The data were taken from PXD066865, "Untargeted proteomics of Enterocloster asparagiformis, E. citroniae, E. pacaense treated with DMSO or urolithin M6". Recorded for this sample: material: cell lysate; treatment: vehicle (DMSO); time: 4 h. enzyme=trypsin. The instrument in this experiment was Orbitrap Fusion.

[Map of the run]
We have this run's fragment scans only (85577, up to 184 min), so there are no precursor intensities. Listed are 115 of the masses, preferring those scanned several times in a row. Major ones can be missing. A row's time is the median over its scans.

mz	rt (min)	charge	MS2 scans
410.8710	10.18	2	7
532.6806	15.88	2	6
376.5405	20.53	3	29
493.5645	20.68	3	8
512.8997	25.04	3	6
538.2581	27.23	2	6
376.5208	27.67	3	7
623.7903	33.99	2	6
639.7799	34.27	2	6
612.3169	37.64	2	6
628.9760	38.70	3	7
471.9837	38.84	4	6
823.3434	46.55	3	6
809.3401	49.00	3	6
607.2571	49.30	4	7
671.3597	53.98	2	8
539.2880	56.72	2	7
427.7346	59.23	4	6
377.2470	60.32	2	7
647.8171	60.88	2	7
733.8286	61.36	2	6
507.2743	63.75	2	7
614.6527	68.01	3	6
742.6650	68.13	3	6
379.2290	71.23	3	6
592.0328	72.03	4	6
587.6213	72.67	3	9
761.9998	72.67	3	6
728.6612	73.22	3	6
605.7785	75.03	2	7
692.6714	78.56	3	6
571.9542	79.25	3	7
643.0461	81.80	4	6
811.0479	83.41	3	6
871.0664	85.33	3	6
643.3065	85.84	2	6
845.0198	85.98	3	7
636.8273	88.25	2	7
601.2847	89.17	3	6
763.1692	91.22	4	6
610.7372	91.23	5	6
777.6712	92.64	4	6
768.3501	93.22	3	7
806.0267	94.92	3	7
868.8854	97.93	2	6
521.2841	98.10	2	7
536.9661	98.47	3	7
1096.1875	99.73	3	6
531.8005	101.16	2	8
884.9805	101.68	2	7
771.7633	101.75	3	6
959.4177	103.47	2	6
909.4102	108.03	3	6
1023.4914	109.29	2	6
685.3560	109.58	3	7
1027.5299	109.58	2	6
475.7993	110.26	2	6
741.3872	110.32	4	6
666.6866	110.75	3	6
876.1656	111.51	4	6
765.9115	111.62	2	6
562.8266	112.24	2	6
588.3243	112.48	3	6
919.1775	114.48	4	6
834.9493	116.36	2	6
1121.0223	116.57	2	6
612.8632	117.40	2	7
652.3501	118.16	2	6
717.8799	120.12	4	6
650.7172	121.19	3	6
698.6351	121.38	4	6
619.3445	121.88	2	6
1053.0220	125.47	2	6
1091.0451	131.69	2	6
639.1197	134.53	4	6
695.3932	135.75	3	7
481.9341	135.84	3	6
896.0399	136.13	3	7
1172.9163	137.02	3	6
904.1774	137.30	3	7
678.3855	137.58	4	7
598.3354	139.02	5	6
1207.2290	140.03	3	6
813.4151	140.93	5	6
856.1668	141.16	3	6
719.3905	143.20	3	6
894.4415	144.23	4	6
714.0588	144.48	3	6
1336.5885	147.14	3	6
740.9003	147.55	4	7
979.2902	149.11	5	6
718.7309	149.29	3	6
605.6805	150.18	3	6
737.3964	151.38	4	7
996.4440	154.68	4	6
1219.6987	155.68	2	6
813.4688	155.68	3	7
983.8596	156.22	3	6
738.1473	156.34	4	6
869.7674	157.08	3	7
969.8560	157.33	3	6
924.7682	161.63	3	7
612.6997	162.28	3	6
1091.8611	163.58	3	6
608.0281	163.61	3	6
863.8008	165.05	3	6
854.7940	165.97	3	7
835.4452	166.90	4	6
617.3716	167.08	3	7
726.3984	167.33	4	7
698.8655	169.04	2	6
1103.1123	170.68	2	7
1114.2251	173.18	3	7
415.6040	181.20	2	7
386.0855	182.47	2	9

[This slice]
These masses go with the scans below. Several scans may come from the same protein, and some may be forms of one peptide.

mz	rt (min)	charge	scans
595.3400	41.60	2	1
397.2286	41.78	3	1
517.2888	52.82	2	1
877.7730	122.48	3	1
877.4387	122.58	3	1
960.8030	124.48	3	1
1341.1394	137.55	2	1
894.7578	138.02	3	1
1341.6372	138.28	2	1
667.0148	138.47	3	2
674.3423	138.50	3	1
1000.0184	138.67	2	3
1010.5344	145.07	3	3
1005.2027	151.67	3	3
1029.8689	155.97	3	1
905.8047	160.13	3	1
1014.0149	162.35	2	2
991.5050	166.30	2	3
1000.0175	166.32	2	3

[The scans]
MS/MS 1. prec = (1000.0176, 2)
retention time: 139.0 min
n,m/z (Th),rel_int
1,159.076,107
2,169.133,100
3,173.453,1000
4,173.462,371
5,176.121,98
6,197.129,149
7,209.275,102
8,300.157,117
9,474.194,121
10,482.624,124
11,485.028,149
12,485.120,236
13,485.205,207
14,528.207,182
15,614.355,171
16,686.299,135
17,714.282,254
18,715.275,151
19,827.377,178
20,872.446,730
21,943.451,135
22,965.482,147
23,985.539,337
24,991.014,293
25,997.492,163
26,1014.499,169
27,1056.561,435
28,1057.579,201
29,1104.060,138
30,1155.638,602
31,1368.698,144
Likeliest peptide: QFGPDWIVAIGGGSPIDAAK
How sure: fairly high, 90%
From: NADPH-dependent butanol dehydrogenase (adh, C0D5Y6, [Clostridium] asparagiforme)
Annotated peaks:
y10: 872.45
y13: 1155.64
y12: 1056.56
y11: 985.54
precursor-H2O(2+): 991.01
b6-NH3: 714.28
b5-NH3: 528.21
b7-NH3: 827.38
y6: 614.36
b9: 1014.50
b9-NH3: 997.49
b8: 943.45
internal-IDA: 300.16

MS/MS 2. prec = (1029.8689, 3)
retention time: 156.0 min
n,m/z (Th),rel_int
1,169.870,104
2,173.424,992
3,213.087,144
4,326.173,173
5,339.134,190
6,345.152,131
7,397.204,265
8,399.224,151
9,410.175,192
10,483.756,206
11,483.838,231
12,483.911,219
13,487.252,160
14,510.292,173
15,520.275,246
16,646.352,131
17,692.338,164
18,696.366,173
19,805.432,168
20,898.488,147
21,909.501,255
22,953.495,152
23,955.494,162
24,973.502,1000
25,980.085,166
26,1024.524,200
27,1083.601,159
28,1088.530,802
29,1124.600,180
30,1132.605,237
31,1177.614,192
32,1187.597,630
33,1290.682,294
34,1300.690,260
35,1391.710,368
Likeliest peptide: GIK[Carboxymethyl]YPLADFNITPDIAIVDPALAETM[Oxidation]PK
How sure: very low, 35%
Competing matches: something else - medium, 65%
From: NADPH-dependent butanol dehydrogenase (adh, C0D5Y6, [Clostridium] asparagiforme), if the peptide is right
Annotated peaks:
y9: 973.50
y10: 1088.53
y11: 1187.60
b12: 1391.71
b11: 1290.68
y12: 1300.69
y9-CH4SO: 909.50
b4: 520.28
y10-CH4SO: 1024.52
internal-PDIAI: 510.29
b12(2+): 696.37
internal-PDI: 326.17
y6: 692.34
y9-H2O: 955.49
y9(2+): 487.25
internal-AIVD: 399.22
internal-PD: 213.09

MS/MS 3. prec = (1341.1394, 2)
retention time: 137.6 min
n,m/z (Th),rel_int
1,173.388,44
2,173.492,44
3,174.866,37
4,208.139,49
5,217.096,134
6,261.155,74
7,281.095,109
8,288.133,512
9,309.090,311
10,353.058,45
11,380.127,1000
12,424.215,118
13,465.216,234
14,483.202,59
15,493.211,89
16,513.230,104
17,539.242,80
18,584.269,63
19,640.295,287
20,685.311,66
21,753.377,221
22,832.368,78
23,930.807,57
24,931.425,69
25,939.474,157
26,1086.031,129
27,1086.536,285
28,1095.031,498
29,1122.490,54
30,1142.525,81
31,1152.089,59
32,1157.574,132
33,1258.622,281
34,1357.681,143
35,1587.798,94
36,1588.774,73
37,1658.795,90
Likeliest peptide: FC[+58.0055]AIPSTSGTATEVTAFSVITDYNK
How sure: fairly high, 90%
From: NADPH-dependent butanol dehydrogenase (adh, C0D5Y6, [Clostridium] asparagiforme)
Annotated peaks:
b3: 380.13
y21(2+): 1095.03
b2: 309.09
y5: 640.30
y9: 1086.54
y11: 1258.62
a4: 465.22
y6: 753.38
y8: 939.47
y12: 1357.68
y10: 1157.57
y21-H2O(2+): 1086.03
y3: 424.22
a2: 281.10
y14: 1587.80
y15: 1658.80
b4: 493.21
y4: 539.24
y2: 261.16

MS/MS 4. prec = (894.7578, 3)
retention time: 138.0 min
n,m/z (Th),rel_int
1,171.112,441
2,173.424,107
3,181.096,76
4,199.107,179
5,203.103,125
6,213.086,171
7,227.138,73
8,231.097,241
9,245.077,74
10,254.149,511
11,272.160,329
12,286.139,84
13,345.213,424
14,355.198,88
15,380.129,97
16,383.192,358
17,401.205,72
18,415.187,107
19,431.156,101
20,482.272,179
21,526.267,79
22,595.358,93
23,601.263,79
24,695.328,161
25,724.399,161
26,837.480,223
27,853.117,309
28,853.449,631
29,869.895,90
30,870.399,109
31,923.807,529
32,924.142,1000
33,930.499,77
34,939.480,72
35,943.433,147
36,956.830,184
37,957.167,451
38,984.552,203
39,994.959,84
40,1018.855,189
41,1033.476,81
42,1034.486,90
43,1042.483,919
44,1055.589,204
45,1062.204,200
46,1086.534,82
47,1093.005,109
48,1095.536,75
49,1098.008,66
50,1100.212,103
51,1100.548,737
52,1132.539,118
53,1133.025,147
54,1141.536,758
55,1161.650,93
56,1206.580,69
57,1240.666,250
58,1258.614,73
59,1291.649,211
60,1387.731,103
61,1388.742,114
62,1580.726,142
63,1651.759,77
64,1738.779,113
Likeliest peptide: FC[+58.0055]AIPSTSGTATEVTAFSVITDYNK isolated at M+1
How sure: low, 40%
Competing matches: something else - low, 60%
From: NADPH-dependent butanol dehydrogenase (adh, C0D5Y6, [Clostridium] asparagiforme), if the peptide is right
Annotated peaks:
b3: 380.13
y9: 1086.53
y11: 1258.61
y8: 939.48

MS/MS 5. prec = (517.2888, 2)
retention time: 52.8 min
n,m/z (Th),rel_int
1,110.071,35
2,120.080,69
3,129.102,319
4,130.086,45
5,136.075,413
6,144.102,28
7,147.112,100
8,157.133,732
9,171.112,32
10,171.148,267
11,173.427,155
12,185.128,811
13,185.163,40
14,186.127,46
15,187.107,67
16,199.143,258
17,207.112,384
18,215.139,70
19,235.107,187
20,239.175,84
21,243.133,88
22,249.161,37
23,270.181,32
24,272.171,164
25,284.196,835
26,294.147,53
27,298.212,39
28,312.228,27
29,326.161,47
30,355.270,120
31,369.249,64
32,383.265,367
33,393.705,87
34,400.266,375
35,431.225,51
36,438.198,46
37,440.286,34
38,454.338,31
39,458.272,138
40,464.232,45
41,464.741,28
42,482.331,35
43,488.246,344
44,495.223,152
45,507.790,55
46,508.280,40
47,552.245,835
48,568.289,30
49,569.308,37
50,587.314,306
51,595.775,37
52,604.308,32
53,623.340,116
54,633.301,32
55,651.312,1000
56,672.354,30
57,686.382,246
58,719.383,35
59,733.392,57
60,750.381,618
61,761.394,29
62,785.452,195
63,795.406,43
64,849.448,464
Likeliest peptide: AIVVVGGGSM[Oxidation]K
How sure: high, 99%
From: NADPH-dependent butanol dehydrogenase (adh, C0D5Y6, [Clostridium] asparagiforme)
Annotated peaks:
y7: 651.31
b3: 284.20
y6: 552.25
b2: 185.13
a2: 157.13
y8: 750.38
y9: 849.45
b4: 383.27
y6-CH4SO: 488.25
y1-H2O: 129.10
y7-CH4SO: 587.31
internal-VV-CO: 171.15
internal-VV: 199.14
y8-CH4SO: 686.38
y9-CH4SO: 785.45
y5: 495.22
a4: 355.27
y1: 147.11
y2: 294.15
y5-CH4SO: 431.23
y7(2+): 326.16
y4: 438.20
y1-NH3: 130.09
precursor-H2O(2+): 508.28
internal-VVV: 298.21
b5: 482.33
y7-H2O: 633.30
a5: 454.34
internal-IVV: 312.23

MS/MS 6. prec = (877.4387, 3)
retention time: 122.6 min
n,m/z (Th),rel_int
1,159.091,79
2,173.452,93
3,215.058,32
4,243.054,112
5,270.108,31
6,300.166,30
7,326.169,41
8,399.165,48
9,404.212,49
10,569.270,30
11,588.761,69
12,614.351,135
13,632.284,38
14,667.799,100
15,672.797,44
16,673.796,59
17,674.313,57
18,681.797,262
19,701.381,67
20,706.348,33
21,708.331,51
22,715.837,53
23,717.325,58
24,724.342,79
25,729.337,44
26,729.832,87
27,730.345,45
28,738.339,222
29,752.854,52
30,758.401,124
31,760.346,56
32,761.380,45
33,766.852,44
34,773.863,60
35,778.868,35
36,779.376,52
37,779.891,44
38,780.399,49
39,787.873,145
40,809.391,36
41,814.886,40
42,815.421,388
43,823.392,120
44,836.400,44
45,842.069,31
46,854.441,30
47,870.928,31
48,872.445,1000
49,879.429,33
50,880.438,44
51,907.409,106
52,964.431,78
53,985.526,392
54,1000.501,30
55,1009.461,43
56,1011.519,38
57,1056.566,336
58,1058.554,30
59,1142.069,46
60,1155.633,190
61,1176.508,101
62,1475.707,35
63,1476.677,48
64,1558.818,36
Relative to scan 1, this peptide measures about 631.27 Da heavier. Shared peaks include scan 1's y6, y10, y11, y12 and y13.
Likeliest peptide: GAEAM[Oxidation]RQFGPDWIVAIGGGSPIDAAK
How sure: high, 99%
From: NADPH-dependent butanol dehydrogenase (adh, C0D5Y6, [Clostridium] asparagiforme)
Annotated peaks:
y10: 872.45
y11: 985.53
y9: 815.42
y12: 1056.57
b12(2+): 681.80
b13(2+): 738.34
y13: 1155.63
b14(2+): 787.87
y6: 614.35
y8: 758.40
b15(2+): 823.39
b8: 907.41
b11: 1176.51
b13-NH3(2+): 729.83
imm W: 159.09
b9: 964.43
b11(2+): 588.76
y7: 701.38
b7: 760.35
b14-H2O(2+) 13C: 779.38
y4: 404.21
internal-PDW: 399.17
b13-H2O(2+): 729.34
b12-H2O(2+): 672.80
internal-PID: 326.17
b15-NH3(2+): 814.89
b6: 632.28
b14-H2O(2+): 778.87
internal-GPD: 270.11
b16-H2O(2+): 870.93
y10-H2O: 854.44

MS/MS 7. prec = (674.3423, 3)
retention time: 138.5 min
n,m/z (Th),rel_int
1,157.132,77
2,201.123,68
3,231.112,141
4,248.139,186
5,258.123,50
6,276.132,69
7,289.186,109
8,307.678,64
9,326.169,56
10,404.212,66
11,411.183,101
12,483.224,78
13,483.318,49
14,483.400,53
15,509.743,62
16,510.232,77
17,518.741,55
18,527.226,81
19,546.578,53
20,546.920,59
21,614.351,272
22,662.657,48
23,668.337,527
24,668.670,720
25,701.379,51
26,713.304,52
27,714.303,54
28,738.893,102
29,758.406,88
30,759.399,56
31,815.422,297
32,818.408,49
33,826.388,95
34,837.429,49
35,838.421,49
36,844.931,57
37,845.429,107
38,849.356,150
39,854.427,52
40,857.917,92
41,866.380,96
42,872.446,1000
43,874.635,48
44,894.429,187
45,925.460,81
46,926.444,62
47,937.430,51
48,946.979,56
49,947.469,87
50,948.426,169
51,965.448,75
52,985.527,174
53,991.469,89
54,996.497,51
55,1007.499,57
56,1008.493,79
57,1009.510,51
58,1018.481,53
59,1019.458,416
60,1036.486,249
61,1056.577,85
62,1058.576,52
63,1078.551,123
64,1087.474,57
Relative to scan 1, the neutral mass is about 21.98 Da heavier. Shared peaks include scan 1's y6, y10, y11 and y12. Moved by the same mass: scan 1's b8 to 965.45, b9 to 1036.49.
Likeliest peptide: QFGPDWIVAIGGGSPIDAAK with a sodium ion in place of a proton (+21.982 Da); the site is not settled
How sure: fairly high, 90%
From: NADPH-dependent butanol dehydrogenase (adh, C0D5Y6, [Clostridium] asparagiforme)
Annotated peaks:
y10: 872.45
precursor-NH3(3+): 668.67
precursor-H2O(3+): 668.34
b9-NH3: 1019.46
y9: 815.42
y6: 614.35
b9: 1036.49
a2: 248.14
y11: 985.53
b8-NH3: 948.43
b7-NH3: 849.36
y3: 289.19
y17(2+) 13C: 845.43
b7: 866.38
y8: 758.41
y12: 1056.58
a9: 1008.49
b8: 965.45
b2: 276.13
y2-NH3: 201.12
y4: 404.21
y6(2+): 307.68
y17(2+): 844.93
internal-PID: 326.17
y19(2+): 946.98
b9-H2O: 1018.48
y10-H2O: 854.43
y7: 701.38
b2-H2O: 258.12

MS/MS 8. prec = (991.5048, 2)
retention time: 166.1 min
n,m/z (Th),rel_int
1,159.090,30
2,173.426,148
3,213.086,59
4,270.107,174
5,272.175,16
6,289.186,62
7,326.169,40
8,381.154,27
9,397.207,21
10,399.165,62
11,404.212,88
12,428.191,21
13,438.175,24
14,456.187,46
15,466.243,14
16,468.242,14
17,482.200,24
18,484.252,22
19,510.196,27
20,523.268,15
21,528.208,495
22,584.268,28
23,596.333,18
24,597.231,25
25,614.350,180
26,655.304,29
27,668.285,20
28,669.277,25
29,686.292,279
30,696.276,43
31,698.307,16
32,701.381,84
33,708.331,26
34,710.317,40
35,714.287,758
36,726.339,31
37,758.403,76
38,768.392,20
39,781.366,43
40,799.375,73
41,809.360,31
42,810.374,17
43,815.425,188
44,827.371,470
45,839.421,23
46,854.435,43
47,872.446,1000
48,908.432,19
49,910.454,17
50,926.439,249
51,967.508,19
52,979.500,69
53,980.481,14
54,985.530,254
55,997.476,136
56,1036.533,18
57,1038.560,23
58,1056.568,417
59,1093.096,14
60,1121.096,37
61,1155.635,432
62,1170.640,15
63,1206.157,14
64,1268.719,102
Relative to scan 1, this peptide measures about 17.03 Da lighter. Shared peaks include scan 1's y6, y10, y11, y12 and y13. Moved by the same mass: scan 1's b8 to 926.44, b9 to 997.48.
Likeliest peptide: [Gln->pyro-Glu]-QFGPDWIVAIGGGSPIDAAK
How sure: high, 99%
From: NADPH-dependent butanol dehydrogenase (adh, C0D5Y6, [Clostridium] asparagiforme)
Annotated peaks:
y10: 872.45
b6: 714.29
b5: 528.21
b7: 827.37
y13: 1155.64
y12: 1056.57
a6: 686.29
y11: 985.53
b8: 926.44
y9: 815.43
y6: 614.35
internal-GPD: 270.11
b9: 997.48
y14: 1268.72
y4: 404.21
y7: 701.38
y8: 758.40
a7: 799.38
internal-PDW: 399.17
y3: 289.19
internal-PD: 213.09
internal-GPDW: 456.19
y10-H2O: 854.44
b6-H2O: 696.28
internal-PID: 326.17
b7-H2O: 809.36
imm W: 159.09
b5-H2O: 510.20
y12-H2O: 1038.56
internal-PIDA: 397.21
b8-H2O: 908.43
y6-H2O: 596.33
internal-PIDAA: 468.24

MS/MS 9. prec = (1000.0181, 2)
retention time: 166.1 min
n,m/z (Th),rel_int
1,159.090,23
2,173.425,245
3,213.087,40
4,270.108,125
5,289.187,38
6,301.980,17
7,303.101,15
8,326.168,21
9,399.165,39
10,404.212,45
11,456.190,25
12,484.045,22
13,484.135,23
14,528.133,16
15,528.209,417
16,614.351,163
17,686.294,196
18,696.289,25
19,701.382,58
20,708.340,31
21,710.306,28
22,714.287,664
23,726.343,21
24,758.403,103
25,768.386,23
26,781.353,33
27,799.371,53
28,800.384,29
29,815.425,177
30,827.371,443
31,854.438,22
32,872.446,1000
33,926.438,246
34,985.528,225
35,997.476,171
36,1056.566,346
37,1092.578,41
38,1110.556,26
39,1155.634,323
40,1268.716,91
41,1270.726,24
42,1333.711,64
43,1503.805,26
The same precursor as scan 1, but 27 min later. Shared peaks include that scan's y6, y10, y11, y12 and y13.
Likeliest peptide: QFGPDWIVAIGGGSPIDAAK
How sure: high, 99%
From: NADPH-dependent butanol dehydrogenase (adh, C0D5Y6, [Clostridium] asparagiforme)
Annotated peaks:
y10: 872.45
b6-NH3: 714.29
b7-NH3: 827.37
b5-NH3: 528.21
y12: 1056.57
y13: 1155.63
b8-NH3: 926.44
y11: 985.53
y9: 815.43
b9-NH3: 997.48
y6: 614.35
internal-GPD: 270.11
y8: 758.40
y14: 1268.72
y7: 701.38
y4: 404.21
internal-PD: 213.09
internal-PDW: 399.17
y3: 289.19
b10-NH3: 1110.56
internal-GPDW: 456.19
imm W: 159.09
y10-H2O: 854.44
internal-PID: 326.17

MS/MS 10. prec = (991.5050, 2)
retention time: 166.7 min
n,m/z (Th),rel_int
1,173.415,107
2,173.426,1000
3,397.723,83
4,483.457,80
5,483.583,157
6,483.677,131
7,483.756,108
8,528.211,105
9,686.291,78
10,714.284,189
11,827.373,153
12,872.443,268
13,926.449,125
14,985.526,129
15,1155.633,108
The same precursor as scan 8. The peaks in common include scan 8's b5, b6, b7, b8, y10, y11 and y13.
Likeliest peptide: [Gln->pyro-Glu]-QFGPDWIVAIGGGSPIDAAK
How sure: fairly high, 90%
From: NADPH-dependent butanol dehydrogenase (adh, C0D5Y6, [Clostridium] asparagiforme)
Annotated peaks:
y10: 872.44
b6: 714.28
b7: 827.37
y11: 985.53
b8: 926.45
y13: 1155.63
b5: 528.21
a6: 686.29

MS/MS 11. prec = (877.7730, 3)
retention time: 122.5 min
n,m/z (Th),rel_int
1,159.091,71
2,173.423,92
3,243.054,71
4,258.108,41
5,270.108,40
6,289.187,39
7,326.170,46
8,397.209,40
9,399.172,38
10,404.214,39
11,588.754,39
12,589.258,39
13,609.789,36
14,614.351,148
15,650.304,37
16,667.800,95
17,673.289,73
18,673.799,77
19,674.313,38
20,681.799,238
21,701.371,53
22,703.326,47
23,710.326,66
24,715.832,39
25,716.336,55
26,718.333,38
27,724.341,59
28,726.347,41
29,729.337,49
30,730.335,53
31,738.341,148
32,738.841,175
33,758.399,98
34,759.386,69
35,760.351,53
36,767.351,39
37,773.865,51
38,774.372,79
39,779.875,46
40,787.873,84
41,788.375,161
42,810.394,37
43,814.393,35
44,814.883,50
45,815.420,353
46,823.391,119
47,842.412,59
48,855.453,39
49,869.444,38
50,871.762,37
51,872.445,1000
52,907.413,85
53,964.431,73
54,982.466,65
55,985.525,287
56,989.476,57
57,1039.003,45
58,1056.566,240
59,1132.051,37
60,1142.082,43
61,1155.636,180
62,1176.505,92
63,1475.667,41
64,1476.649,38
Likeliest peptide: GAEAM[Oxidation]RQFGPDWIVAIGGGSPIDAAK isolated at M+1
How sure: high, 99%
From: NADPH-dependent butanol dehydrogenase (adh, C0D5Y6, [Clostridium] asparagiforme)
Annotated peaks:
y10: 872.45
y9: 815.42
y11: 985.53
y12: 1056.57
b12(2+): 681.80
y13: 1155.64
b13(2+) 13C: 738.84
b14(2+) 13C: 788.38
b13(2+): 738.34
y6: 614.35
b15(2+): 823.39
y8: 758.40
b11: 1176.51
b8: 907.41
b14(2+): 787.87
b12-NH3(2+): 673.29
b9: 964.43
imm W: 159.09
b15-NH3(2+): 814.88
b13-H2O(2+): 729.34
internal-PID: 326.17
b13: 1475.67
b3: 258.11
internal-PIDA: 397.21
internal-GPD: 270.11
y4: 404.21
b11(2+) 13C: 589.26
y3: 289.19
b11(2+): 588.75
precursor-NH3(3+): 871.76
b15-H2O(2+): 814.39

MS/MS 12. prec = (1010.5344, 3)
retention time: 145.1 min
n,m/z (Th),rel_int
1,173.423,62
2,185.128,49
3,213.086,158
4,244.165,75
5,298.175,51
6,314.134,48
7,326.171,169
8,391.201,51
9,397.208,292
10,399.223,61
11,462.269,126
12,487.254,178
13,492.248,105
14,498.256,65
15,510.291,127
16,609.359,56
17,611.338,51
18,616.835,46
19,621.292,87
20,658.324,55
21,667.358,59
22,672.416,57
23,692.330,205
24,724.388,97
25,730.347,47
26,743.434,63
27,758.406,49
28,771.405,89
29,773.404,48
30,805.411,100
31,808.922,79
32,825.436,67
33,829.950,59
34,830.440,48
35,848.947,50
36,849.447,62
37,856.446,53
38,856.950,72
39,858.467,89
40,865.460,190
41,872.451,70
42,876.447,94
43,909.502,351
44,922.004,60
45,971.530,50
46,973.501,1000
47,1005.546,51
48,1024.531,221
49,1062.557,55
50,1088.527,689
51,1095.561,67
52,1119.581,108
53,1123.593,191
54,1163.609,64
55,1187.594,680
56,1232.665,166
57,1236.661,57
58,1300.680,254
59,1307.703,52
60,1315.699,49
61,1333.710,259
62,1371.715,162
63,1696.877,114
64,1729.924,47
Likeliest peptide: GIKYPLADFNITPDIAIVDPALAETM[Oxidation]PK
How sure: high, 99%
From: NADPH-dependent butanol dehydrogenase (adh, C0D5Y6, [Clostridium] asparagiforme)
Annotated peaks:
y9: 973.50
y10: 1088.53
y11: 1187.59
y9-CH4SO: 909.50
internal-PLAD: 397.21
b12: 1333.71
y12: 1300.68
y10-CH4SO: 1024.53
y6: 692.33
y11-CH4SO: 1123.59
b16(2+): 865.46
y9(2+): 487.25
internal-PDI: 326.17
b11: 1232.67
y13: 1371.72
internal-PD: 213.09
internal-PDIAI: 510.29
b4: 462.27
y16: 1696.88
b10: 1119.58
y4: 492.25
y7: 805.41
y8: 876.45
b8: 858.47
y5: 621.29
y2: 244.17
b16-NH3(2+): 856.95
y16(2+) 13C: 849.45
internal-AIVD: 399.22
b17(2+): 922.00
b12(2+): 667.36
b15(2+): 829.95
internal-PDIAIV: 609.36
b16-H2O(2+): 856.45
y3: 391.20
b9: 1005.55
y16(2+): 848.95
b18(2+): 971.53
b12-H2O: 1315.70
internal-LA: 185.13
b14(2+): 773.40
internal-TPD: 314.13
b16: 1729.92
b11(2+): 616.84

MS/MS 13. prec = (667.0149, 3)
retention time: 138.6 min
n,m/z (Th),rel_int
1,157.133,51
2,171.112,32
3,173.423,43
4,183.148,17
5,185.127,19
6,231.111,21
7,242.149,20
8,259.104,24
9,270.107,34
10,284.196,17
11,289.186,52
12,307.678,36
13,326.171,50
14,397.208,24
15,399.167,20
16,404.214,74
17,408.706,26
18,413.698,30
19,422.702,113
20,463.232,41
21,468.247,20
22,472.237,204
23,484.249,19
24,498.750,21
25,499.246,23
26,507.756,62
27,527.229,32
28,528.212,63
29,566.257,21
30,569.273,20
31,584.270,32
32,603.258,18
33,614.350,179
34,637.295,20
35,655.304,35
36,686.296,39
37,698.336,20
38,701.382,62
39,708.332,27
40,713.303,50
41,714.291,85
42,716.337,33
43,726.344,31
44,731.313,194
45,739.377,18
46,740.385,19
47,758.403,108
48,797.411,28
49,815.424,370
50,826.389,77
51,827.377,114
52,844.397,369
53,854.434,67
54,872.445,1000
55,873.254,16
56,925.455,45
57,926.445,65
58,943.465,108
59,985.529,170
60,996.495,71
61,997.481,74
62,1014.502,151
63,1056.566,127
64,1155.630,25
The same neutral mass as scan 9, at another charge, but 28 min earlier. Shared peaks include scan 9's y6, y7, y8, y9, y10, y11, y12 and y13.
Likeliest peptide: QFGPDWIVAIGGGSPIDAAK
How sure: high, 99%
From: NADPH-dependent butanol dehydrogenase (adh, C0D5Y6, [Clostridium] asparagiforme)
Annotated peaks:
y10: 872.45
y9: 815.42
b7: 844.40
b6: 731.31
y6: 614.35
y11: 985.53
b9: 1014.50
y12: 1056.57
b7-NH3: 827.38
y8: 758.40
b8: 943.47
b6-NH3: 714.29
b7-H2O: 826.39
y4: 404.21
b9-NH3: 997.48
b9-H2O: 996.50
y10-H2O: 854.43
b8-NH3: 926.45
b5-NH3: 528.21
y7: 701.38
y3: 289.19
internal-AI-CO: 157.13
internal-PID: 326.17
b6-H2O: 713.30
b8-H2O: 925.46
y6(2+): 307.68
internal-GPD: 270.11
b5-H2O: 527.23
internal-VA: 171.11
y9-H2O: 797.41
y13: 1155.63
internal-PIDA: 397.21
b2-NH3: 259.10
internal-AIG: 242.15
internal-PIDAA: 468.25
internal-PDW: 399.17
internal-AI: 185.13
y8-H2O: 740.39
internal-IVA: 284.20

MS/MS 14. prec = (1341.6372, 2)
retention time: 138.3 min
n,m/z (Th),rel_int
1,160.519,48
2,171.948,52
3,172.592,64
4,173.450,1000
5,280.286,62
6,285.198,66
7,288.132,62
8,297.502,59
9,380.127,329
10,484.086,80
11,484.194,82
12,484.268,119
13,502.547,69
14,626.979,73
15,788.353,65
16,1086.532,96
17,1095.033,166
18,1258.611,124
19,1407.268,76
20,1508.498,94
Likeliest peptide: FC[+58.0055]AIPSTSGTATEVTAFSVITDYNK isolated at M+1
How sure: low, 60%
Competing matches: something else - low, 40%
From: NADPH-dependent butanol dehydrogenase (adh, C0D5Y6, [Clostridium] asparagiforme), if the peptide is right
Annotated peaks:
b3: 380.13
y21(2+): 1095.03
y11: 1258.61
y9: 1086.53

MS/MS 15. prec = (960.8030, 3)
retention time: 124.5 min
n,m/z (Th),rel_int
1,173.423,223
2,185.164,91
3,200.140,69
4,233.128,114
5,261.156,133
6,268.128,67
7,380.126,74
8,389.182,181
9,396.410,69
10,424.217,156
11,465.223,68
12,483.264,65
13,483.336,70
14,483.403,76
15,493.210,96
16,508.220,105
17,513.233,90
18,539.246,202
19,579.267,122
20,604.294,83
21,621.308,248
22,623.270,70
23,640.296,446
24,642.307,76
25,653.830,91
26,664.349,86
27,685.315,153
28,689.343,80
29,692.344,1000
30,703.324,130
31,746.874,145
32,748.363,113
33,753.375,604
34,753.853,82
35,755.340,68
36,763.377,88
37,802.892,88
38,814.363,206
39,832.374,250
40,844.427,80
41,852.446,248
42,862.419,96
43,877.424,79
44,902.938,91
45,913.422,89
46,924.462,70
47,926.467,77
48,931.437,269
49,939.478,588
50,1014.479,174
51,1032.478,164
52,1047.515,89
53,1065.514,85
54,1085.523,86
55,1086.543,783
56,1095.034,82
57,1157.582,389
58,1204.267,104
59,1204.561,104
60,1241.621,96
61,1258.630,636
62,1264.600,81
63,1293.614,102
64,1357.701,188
Compared with scan 3, the neutral mass is about 199.12 Da heavier. Recurring here: that scan's y5, y6, y8, y9, y10, y11, y12 and y21(2+). Moved by the same mass: scan 3's b2 to 508.22 (b4 here), b4 to 692.34 (b6 here).
Likeliest peptide: AKFC[+58.0055]AIPSTSGTATEVTAFSVITDYNK
How sure: fairly high, 90%
From: NADPH-dependent butanol dehydrogenase (adh, C0D5Y6, [Clostridium] asparagiforme)
Annotated peaks:
b6: 692.34
y9: 1086.54
y11: 1258.63
y6: 753.38
y8: 939.48
y5: 640.30
y10: 1157.58
y11-NH3(2+): 621.31
y7: 852.45
y4: 539.25
y12: 1357.70
y3: 424.22
y2: 261.16
b4: 508.22
b12-H2O: 1204.56
b13: 1293.61
internal-FC[+58.0055]AI: 493.21
b17(2+): 862.42
b16-H2O(2+): 802.89
a6: 664.35
y21(2+): 1095.03
internal-FC[+58.0055]A: 380.13
y5-NH3: 623.27
b2: 200.14

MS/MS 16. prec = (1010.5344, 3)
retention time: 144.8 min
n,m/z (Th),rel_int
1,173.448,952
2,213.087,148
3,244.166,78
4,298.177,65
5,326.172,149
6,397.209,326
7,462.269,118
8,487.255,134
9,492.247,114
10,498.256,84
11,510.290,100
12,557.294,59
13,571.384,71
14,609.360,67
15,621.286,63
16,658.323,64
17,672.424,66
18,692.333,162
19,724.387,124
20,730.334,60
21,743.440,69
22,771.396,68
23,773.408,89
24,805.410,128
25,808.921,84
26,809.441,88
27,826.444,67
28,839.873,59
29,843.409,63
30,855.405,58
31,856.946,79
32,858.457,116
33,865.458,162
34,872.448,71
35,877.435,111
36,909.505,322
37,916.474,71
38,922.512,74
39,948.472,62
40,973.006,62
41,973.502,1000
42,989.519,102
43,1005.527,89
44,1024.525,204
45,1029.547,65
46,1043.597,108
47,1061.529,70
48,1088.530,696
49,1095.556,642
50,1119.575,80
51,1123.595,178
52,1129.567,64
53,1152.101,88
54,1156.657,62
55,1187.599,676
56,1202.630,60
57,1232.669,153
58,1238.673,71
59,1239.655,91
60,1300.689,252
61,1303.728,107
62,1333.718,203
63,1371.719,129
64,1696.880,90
Same precursor as scan 12 and at about the same time. Recurring here: scan 12's y7, y9, y9(2+), y10, y11, y12, y13 and y16.
Likeliest peptide: GIKYPLADFNITPDIAIVDPALAETM[Oxidation]PK
How sure: high, 99%
From: NADPH-dependent butanol dehydrogenase (adh, C0D5Y6, [Clostridium] asparagiforme)
Annotated peaks:
y9: 973.50
y10: 1088.53
y11: 1187.60
internal-PLAD: 397.21
y9-CH4SO: 909.51
y12: 1300.69
y10-CH4SO: 1024.53
b12: 1333.72
y11-CH4SO: 1123.60
b16(2+): 865.46
y6: 692.33
b11: 1232.67
internal-PDI: 326.17
internal-PD: 213.09
y9(2+): 487.26
y13: 1371.72
y7: 805.41
b4: 462.27
b8: 858.46
y4: 492.25
internal-PDIAI: 510.29
y16: 1696.88
b14(2+): 773.41
b9: 1005.53
b10: 1119.58
b16-NH3(2+): 856.95
y2: 244.17
b7: 743.44
internal-PDIAIV: 609.36
internal-PLADFN: 658.32
y5: 621.29
y5-CH4SO: 557.29

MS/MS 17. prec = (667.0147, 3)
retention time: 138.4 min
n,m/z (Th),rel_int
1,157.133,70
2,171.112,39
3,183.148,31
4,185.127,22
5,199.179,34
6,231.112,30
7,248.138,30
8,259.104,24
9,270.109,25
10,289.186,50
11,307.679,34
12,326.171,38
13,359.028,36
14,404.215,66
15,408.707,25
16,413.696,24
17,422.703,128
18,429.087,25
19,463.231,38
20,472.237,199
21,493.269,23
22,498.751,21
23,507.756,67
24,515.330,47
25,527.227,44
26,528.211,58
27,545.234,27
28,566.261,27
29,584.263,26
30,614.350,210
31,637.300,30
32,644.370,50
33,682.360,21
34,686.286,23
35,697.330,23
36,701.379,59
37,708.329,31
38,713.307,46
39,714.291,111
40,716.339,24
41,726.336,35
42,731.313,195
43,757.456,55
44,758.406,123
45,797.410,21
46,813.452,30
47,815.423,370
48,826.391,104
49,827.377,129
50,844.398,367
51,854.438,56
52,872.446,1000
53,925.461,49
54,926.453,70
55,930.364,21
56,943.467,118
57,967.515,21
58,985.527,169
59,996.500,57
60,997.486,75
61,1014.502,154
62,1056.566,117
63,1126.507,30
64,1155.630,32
Same precursor as scan 13 and at about the same time. Recurring here: scan 13's y6(2+), y7, y8, y9, y10, y11, y12 and y13.
Likeliest peptide: QFGPDWIVAIGGGSPIDAAK
How sure: high, 99%
From: NADPH-dependent butanol dehydrogenase (adh, C0D5Y6, [Clostridium] asparagiforme)
Annotated peaks:
y10: 872.45
y9: 815.42
b7: 844.40
y6: 614.35
b6: 731.31
y11: 985.53
b9: 1014.50
b7-NH3: 827.38
y8: 758.41
b8: 943.47
y12: 1056.57
b6-NH3: 714.29
b7-H2O: 826.39
internal-AI-CO: 157.13
y4: 404.22
y7: 701.38
b5-NH3: 528.21
b9-H2O: 996.50
y10-H2O: 854.44
y3: 289.19
b8-H2O: 925.46
b6-H2O: 713.31
b5-H2O: 527.23
internal-VA: 171.11
internal-PID: 326.17
y6(2+): 307.68
y13: 1155.63
a2: 248.14
b5: 545.23
internal-GPD: 270.11
b2-NH3: 259.10
y11(2+): 493.27
internal-AI: 185.13
y11-H2O: 967.52
y9-H2O: 797.41

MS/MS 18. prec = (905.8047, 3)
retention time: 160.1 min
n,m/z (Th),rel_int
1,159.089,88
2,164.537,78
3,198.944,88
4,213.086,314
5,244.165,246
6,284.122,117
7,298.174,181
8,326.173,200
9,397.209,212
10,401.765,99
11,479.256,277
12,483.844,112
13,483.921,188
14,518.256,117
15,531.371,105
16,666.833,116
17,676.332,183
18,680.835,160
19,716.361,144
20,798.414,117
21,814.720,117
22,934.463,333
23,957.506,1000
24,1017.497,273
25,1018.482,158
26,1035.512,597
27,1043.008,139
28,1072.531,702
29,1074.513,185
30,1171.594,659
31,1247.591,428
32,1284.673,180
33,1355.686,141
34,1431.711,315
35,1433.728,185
Likeliest peptide: YPLADFNITPDIAIVDPALAETMPK
How sure: fairly high, 85%
Competing matches: PYLADFNITPDIAIVDPALAETMPK - very low, 5%
The order of two neighbouring residues is in doubt.
From: NADPH-dependent butanol dehydrogenase (adh, C0D5Y6, [Clostridium] asparagiforme)
Annotated peaks (top candidate):
y9: 957.51
y10: 1072.53
y11: 1171.59
b9: 1035.51
b11: 1247.59
b8: 934.46
b13: 1431.71
internal-PD: 213.09
y9(2+): 479.26
b9-H2O: 1017.50
y2: 244.17
internal-PLAD: 397.21
internal-PDI: 326.17
y6: 676.33
y12: 1284.67
b9-NH3: 1018.48
internal-DPA: 284.12

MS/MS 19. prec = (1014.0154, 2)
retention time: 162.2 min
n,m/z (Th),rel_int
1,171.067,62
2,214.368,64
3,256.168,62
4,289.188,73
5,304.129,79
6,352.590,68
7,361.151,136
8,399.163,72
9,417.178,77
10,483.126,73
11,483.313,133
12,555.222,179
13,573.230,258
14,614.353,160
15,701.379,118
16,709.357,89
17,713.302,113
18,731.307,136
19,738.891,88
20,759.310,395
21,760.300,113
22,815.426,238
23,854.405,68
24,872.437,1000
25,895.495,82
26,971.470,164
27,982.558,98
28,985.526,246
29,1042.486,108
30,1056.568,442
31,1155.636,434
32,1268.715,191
Relative to scan 13, this peptide measures about 27.99 Da heavier. Shared peaks include scan 13's y3, y6, y7, y9, y10, y11, y12 and y13. Moved by the same mass: scan 13's b6 to 759.31, b8 to 971.47, b9 to 1042.49.
Likeliest peptide: [Formyl]-QFGPDWIVAIGGGSPIDAAK
How sure: fairly high, 90%
From: NADPH-dependent butanol dehydrogenase (adh, C0D5Y6, [Clostridium] asparagiforme)
Annotated peaks:
y10: 872.44
y12: 1056.57
y13: 1155.64
b6: 759.31
b5: 573.23
y11: 985.53
y9: 815.43
y14: 1268.72
b5-H2O: 555.22
b8: 971.47
y6: 614.35
b3: 361.15
y7: 701.38
b9: 1042.49
b2: 304.13
internal-FGPD: 417.18
y3: 289.19
internal-PDW: 399.16

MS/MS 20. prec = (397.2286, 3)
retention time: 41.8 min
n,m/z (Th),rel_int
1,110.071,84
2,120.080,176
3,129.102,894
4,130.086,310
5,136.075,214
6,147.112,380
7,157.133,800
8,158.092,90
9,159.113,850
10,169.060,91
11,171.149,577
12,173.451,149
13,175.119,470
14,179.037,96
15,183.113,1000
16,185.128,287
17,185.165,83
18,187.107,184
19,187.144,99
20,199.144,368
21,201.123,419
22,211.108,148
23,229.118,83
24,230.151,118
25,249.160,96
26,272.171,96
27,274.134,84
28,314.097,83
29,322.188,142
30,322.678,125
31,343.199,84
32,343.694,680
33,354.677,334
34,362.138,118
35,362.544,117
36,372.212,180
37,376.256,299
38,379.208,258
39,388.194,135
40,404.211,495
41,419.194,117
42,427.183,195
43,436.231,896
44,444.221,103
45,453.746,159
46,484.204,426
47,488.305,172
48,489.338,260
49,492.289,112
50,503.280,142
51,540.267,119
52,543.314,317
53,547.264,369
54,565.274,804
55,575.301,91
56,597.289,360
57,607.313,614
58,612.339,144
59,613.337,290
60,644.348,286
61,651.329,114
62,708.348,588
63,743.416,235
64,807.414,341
Against scan 5, this peptide measures about 156.10 Da heavier. Recurring here: that scan's b2. Shifted by that mass, divided by the ion's charge: scan 5's y5 to 651.33 (y6 here), y6 to 708.35 (y7 here), y7 to 807.41 (y8 here), y7(2+) to 404.21 (y8(2+) here).
Likeliest peptide: AIVVVGGGSM[Oxidation]KR
How sure: high, 99%
From: NADPH-dependent butanol dehydrogenase (adh, C0D5Y6, [Clostridium] asparagiforme)
Annotated peaks:
a2: 157.13
y7: 708.35
y8(2+): 404.21
y1: 175.12
y8: 807.41
y7(2+): 354.68
b2: 185.13
y7-CH4SO: 644.35
y8-CH4SO: 743.42
y8-CH4SO(2+): 372.21
y9(2+): 453.75
y10(2+): 503.28
y7-CH4SO(2+): 322.68
y6: 651.33
y1-NH3: 158.09

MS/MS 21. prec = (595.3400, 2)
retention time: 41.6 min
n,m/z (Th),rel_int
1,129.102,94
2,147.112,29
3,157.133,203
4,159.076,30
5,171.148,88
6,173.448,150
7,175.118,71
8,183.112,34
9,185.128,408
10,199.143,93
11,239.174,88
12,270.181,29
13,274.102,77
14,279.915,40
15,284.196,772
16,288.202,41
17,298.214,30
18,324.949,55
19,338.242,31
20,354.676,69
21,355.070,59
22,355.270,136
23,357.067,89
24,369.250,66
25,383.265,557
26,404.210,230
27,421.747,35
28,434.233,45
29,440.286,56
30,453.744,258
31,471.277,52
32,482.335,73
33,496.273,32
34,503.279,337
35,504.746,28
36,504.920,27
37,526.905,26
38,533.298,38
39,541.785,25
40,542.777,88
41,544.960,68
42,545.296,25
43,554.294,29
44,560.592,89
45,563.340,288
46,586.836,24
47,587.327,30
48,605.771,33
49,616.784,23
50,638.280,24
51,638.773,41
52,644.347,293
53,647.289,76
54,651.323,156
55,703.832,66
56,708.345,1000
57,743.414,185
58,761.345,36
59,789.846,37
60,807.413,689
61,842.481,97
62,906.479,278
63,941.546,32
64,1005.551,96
The same neutral mass as scan 20, in a different charge state and at about the same time. Shared peaks include that scan's y1, y6, y7, y7(2+), y8, y8(2+), y9(2+) and y10(2+).
Likeliest peptide: AIVVVGGGSM[Oxidation]KR
How sure: high, 99%
From: NADPH-dependent butanol dehydrogenase (adh, C0D5Y6, [Clostridium] asparagiforme)
Annotated peaks:
y7: 708.35
b3: 284.20
y8: 807.41
b4: 383.27
b2: 185.13
y10(2+): 503.28
y7-CH4SO: 644.35
precursor-CH4SO(2+): 563.34
y9: 906.48
y9(2+): 453.74
y8(2+): 404.21
a2: 157.13
y8-CH4SO: 743.41
y6: 651.32
a4: 355.27
y9-CH4SO: 842.48
y10: 1005.55
internal-VV: 199.14
internal-VV-CO: 171.15
b5: 482.34
y1: 175.12
y7(2+): 354.68
y10-CH4SO(2+): 471.28
y9-CH4SO(2+): 421.75
y10-CH4SO: 941.55
y6-CH4SO: 587.33
internal-VVV: 298.21

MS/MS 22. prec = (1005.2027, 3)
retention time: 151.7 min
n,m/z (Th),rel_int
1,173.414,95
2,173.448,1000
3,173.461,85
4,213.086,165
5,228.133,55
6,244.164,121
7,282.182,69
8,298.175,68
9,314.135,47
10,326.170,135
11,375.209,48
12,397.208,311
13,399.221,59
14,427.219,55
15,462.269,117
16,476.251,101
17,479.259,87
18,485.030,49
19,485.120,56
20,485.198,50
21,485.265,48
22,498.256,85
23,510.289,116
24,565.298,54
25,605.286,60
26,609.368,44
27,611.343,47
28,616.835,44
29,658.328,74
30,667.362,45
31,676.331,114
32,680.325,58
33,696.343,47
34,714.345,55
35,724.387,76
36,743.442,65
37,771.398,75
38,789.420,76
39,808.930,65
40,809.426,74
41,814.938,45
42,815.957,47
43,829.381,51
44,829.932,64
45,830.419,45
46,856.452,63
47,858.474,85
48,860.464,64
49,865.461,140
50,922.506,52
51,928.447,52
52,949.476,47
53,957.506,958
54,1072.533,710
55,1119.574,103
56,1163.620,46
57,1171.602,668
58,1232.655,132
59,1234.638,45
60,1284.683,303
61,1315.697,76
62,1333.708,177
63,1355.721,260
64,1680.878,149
Compared with scan 12, the neutral mass is about 16.00 Da lighter. Recurring here: scan 12's b10, b11, b11(2+), b12, b12(2+), b15(2+), b16(2+) and y2. Shifted by that mass: scan 12's y3 to 375.21, y4 to 476.25, y5 to 605.29, y6 to 676.33, y7 to 789.42.
Likeliest peptide: GIKYPLADFNITPDIAIVDPALAETMPK
How sure: high, 99%
From: NADPH-dependent butanol dehydrogenase (adh, C0D5Y6, [Clostridium] asparagiforme)
Annotated peaks:
y9: 957.51
y10: 1072.53
y11: 1171.60
internal-PLAD: 397.21
y12: 1284.68
y13: 1355.72
b12: 1333.71
internal-PD: 213.09
y16: 1680.88
b16(2+): 865.46
internal-PDI: 326.17
b11: 1232.66
y2: 244.16
b4: 462.27
internal-PDIAI: 510.29
y6: 676.33
b10: 1119.57
y4: 476.25
y9(2+): 479.26
b8: 858.47
b12-H2O: 1315.70
y7: 789.42
y7-H2O: 771.40
y6-H2O: 658.33
b3-NH3: 282.18
b7: 743.44
y8: 860.46
b15(2+): 829.93
b16-H2O(2+): 856.45
y5: 605.29
internal-AIVD: 399.22
internal-NI: 228.13
internal-ITPD: 427.22
y3: 375.21
internal-TPD: 314.14
b12(2+): 667.36
b11(2+): 616.84

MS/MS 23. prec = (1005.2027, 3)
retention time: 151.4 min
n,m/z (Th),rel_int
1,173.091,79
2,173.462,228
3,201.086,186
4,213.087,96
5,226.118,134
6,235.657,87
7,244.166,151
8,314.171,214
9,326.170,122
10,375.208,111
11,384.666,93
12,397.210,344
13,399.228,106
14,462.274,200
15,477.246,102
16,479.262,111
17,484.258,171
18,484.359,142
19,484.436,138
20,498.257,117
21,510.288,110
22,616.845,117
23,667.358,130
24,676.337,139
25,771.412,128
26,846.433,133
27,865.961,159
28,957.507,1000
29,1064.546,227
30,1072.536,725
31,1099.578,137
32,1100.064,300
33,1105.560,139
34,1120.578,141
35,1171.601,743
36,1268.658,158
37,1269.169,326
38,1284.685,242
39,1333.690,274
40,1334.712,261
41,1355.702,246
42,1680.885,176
Same precursor as scan 22 and at about the same time. The peaks in common include scan 22's y6, y9, y9(2+), y10, y11, y12, y13 and y16.
Likeliest peptide: GIKYPLADFNITPDIAIVDPALAETMPK
How sure: fairly high, 90%
From: NADPH-dependent butanol dehydrogenase (adh, C0D5Y6, [Clostridium] asparagiforme)
Annotated peaks:
y9: 957.51
y11: 1171.60
y10: 1072.54
internal-PLAD: 397.21
b12: 1333.69
y13: 1355.70
y12: 1284.69
internal-LAE: 314.17
b4: 462.27
internal-AE: 201.09
y16: 1680.89
y2: 244.17
y6: 676.34
b12(2+): 667.36
y7-H2O: 771.41
internal-PDI: 326.17
b11(2+): 616.85
y9(2+): 479.26
y3: 375.21
internal-PD: 213.09
internal-AE-CO: 173.09

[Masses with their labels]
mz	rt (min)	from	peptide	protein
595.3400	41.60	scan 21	AIVVVGGGSM[Oxidation]KR	adh
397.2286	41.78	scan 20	AIVVVGGGSM[Oxidation]KR	adh
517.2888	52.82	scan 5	AIVVVGGGSM[Oxidation]K	adh
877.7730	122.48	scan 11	GAEAM[Oxidation]RQFGPDWIVAIGGGSPIDAAK isolated at M+1	adh
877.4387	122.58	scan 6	GAEAM[Oxidation]RQFGPDWIVAIGGGSPIDAAK	adh
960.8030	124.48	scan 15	AKFC[+58.0055]AIPSTSGTATEVTAFSVITDYNK	adh
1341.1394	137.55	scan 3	FC[+58.0055]AIPSTSGTATEVTAFSVITDYNK	adh
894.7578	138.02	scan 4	FC[+58.0055]AIPSTSGTATEVTAFSVITDYNK isolated at M+1 (only a guess)	adh, if the peptide is right
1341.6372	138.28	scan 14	FC[+58.0055]AIPSTSGTATEVTAFSVITDYNK isolated at M+1 (uncertain)	adh, if the peptide is right
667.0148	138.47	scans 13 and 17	QFGPDWIVAIGGGSPIDAAK	adh
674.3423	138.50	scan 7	QFGPDWIVAIGGGSPIDAAK with a sodium ion in place of a proton (+21.982 Da); the site is not settled	adh
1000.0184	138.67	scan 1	QFGPDWIVAIGGGSPIDAAK	adh
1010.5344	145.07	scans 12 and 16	GIKYPLADFNITPDIAIVDPALAETM[Oxidation]PK	adh
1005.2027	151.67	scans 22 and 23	GIKYPLADFNITPDIAIVDPALAETMPK	adh
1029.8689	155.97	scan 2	GIK[Carboxymethyl]YPLADFNITPDIAIVDPALAETM[Oxidation]PK (only a guess)	adh, if the peptide is right
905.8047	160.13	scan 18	YPLADFNITPDIAIVDPALAETMPK	adh
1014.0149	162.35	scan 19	[Formyl]-QFGPDWIVAIGGGSPIDAAK	adh
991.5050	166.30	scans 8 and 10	[Gln->pyro-Glu]-QFGPDWIVAIGGGSPIDAAK	adh
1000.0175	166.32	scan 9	QFGPDWIVAIGGGSPIDAAK	adh

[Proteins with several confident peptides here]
- Scans 1, 3, 5, 6, 7, 8, 9, 10, 11, 12, 13, 15, 16, 17, 18, 19, 20, 21, 22 and 23: 8 peptides of NADPH-dependent butanol dehydrogenase (adh, C0D5Y6, [Clostridium] asparagiforme). These scans cover residues 70-81, 117-142 and 171-225 of its 438 residues. Scans 2, 4 and 14 may belong here too.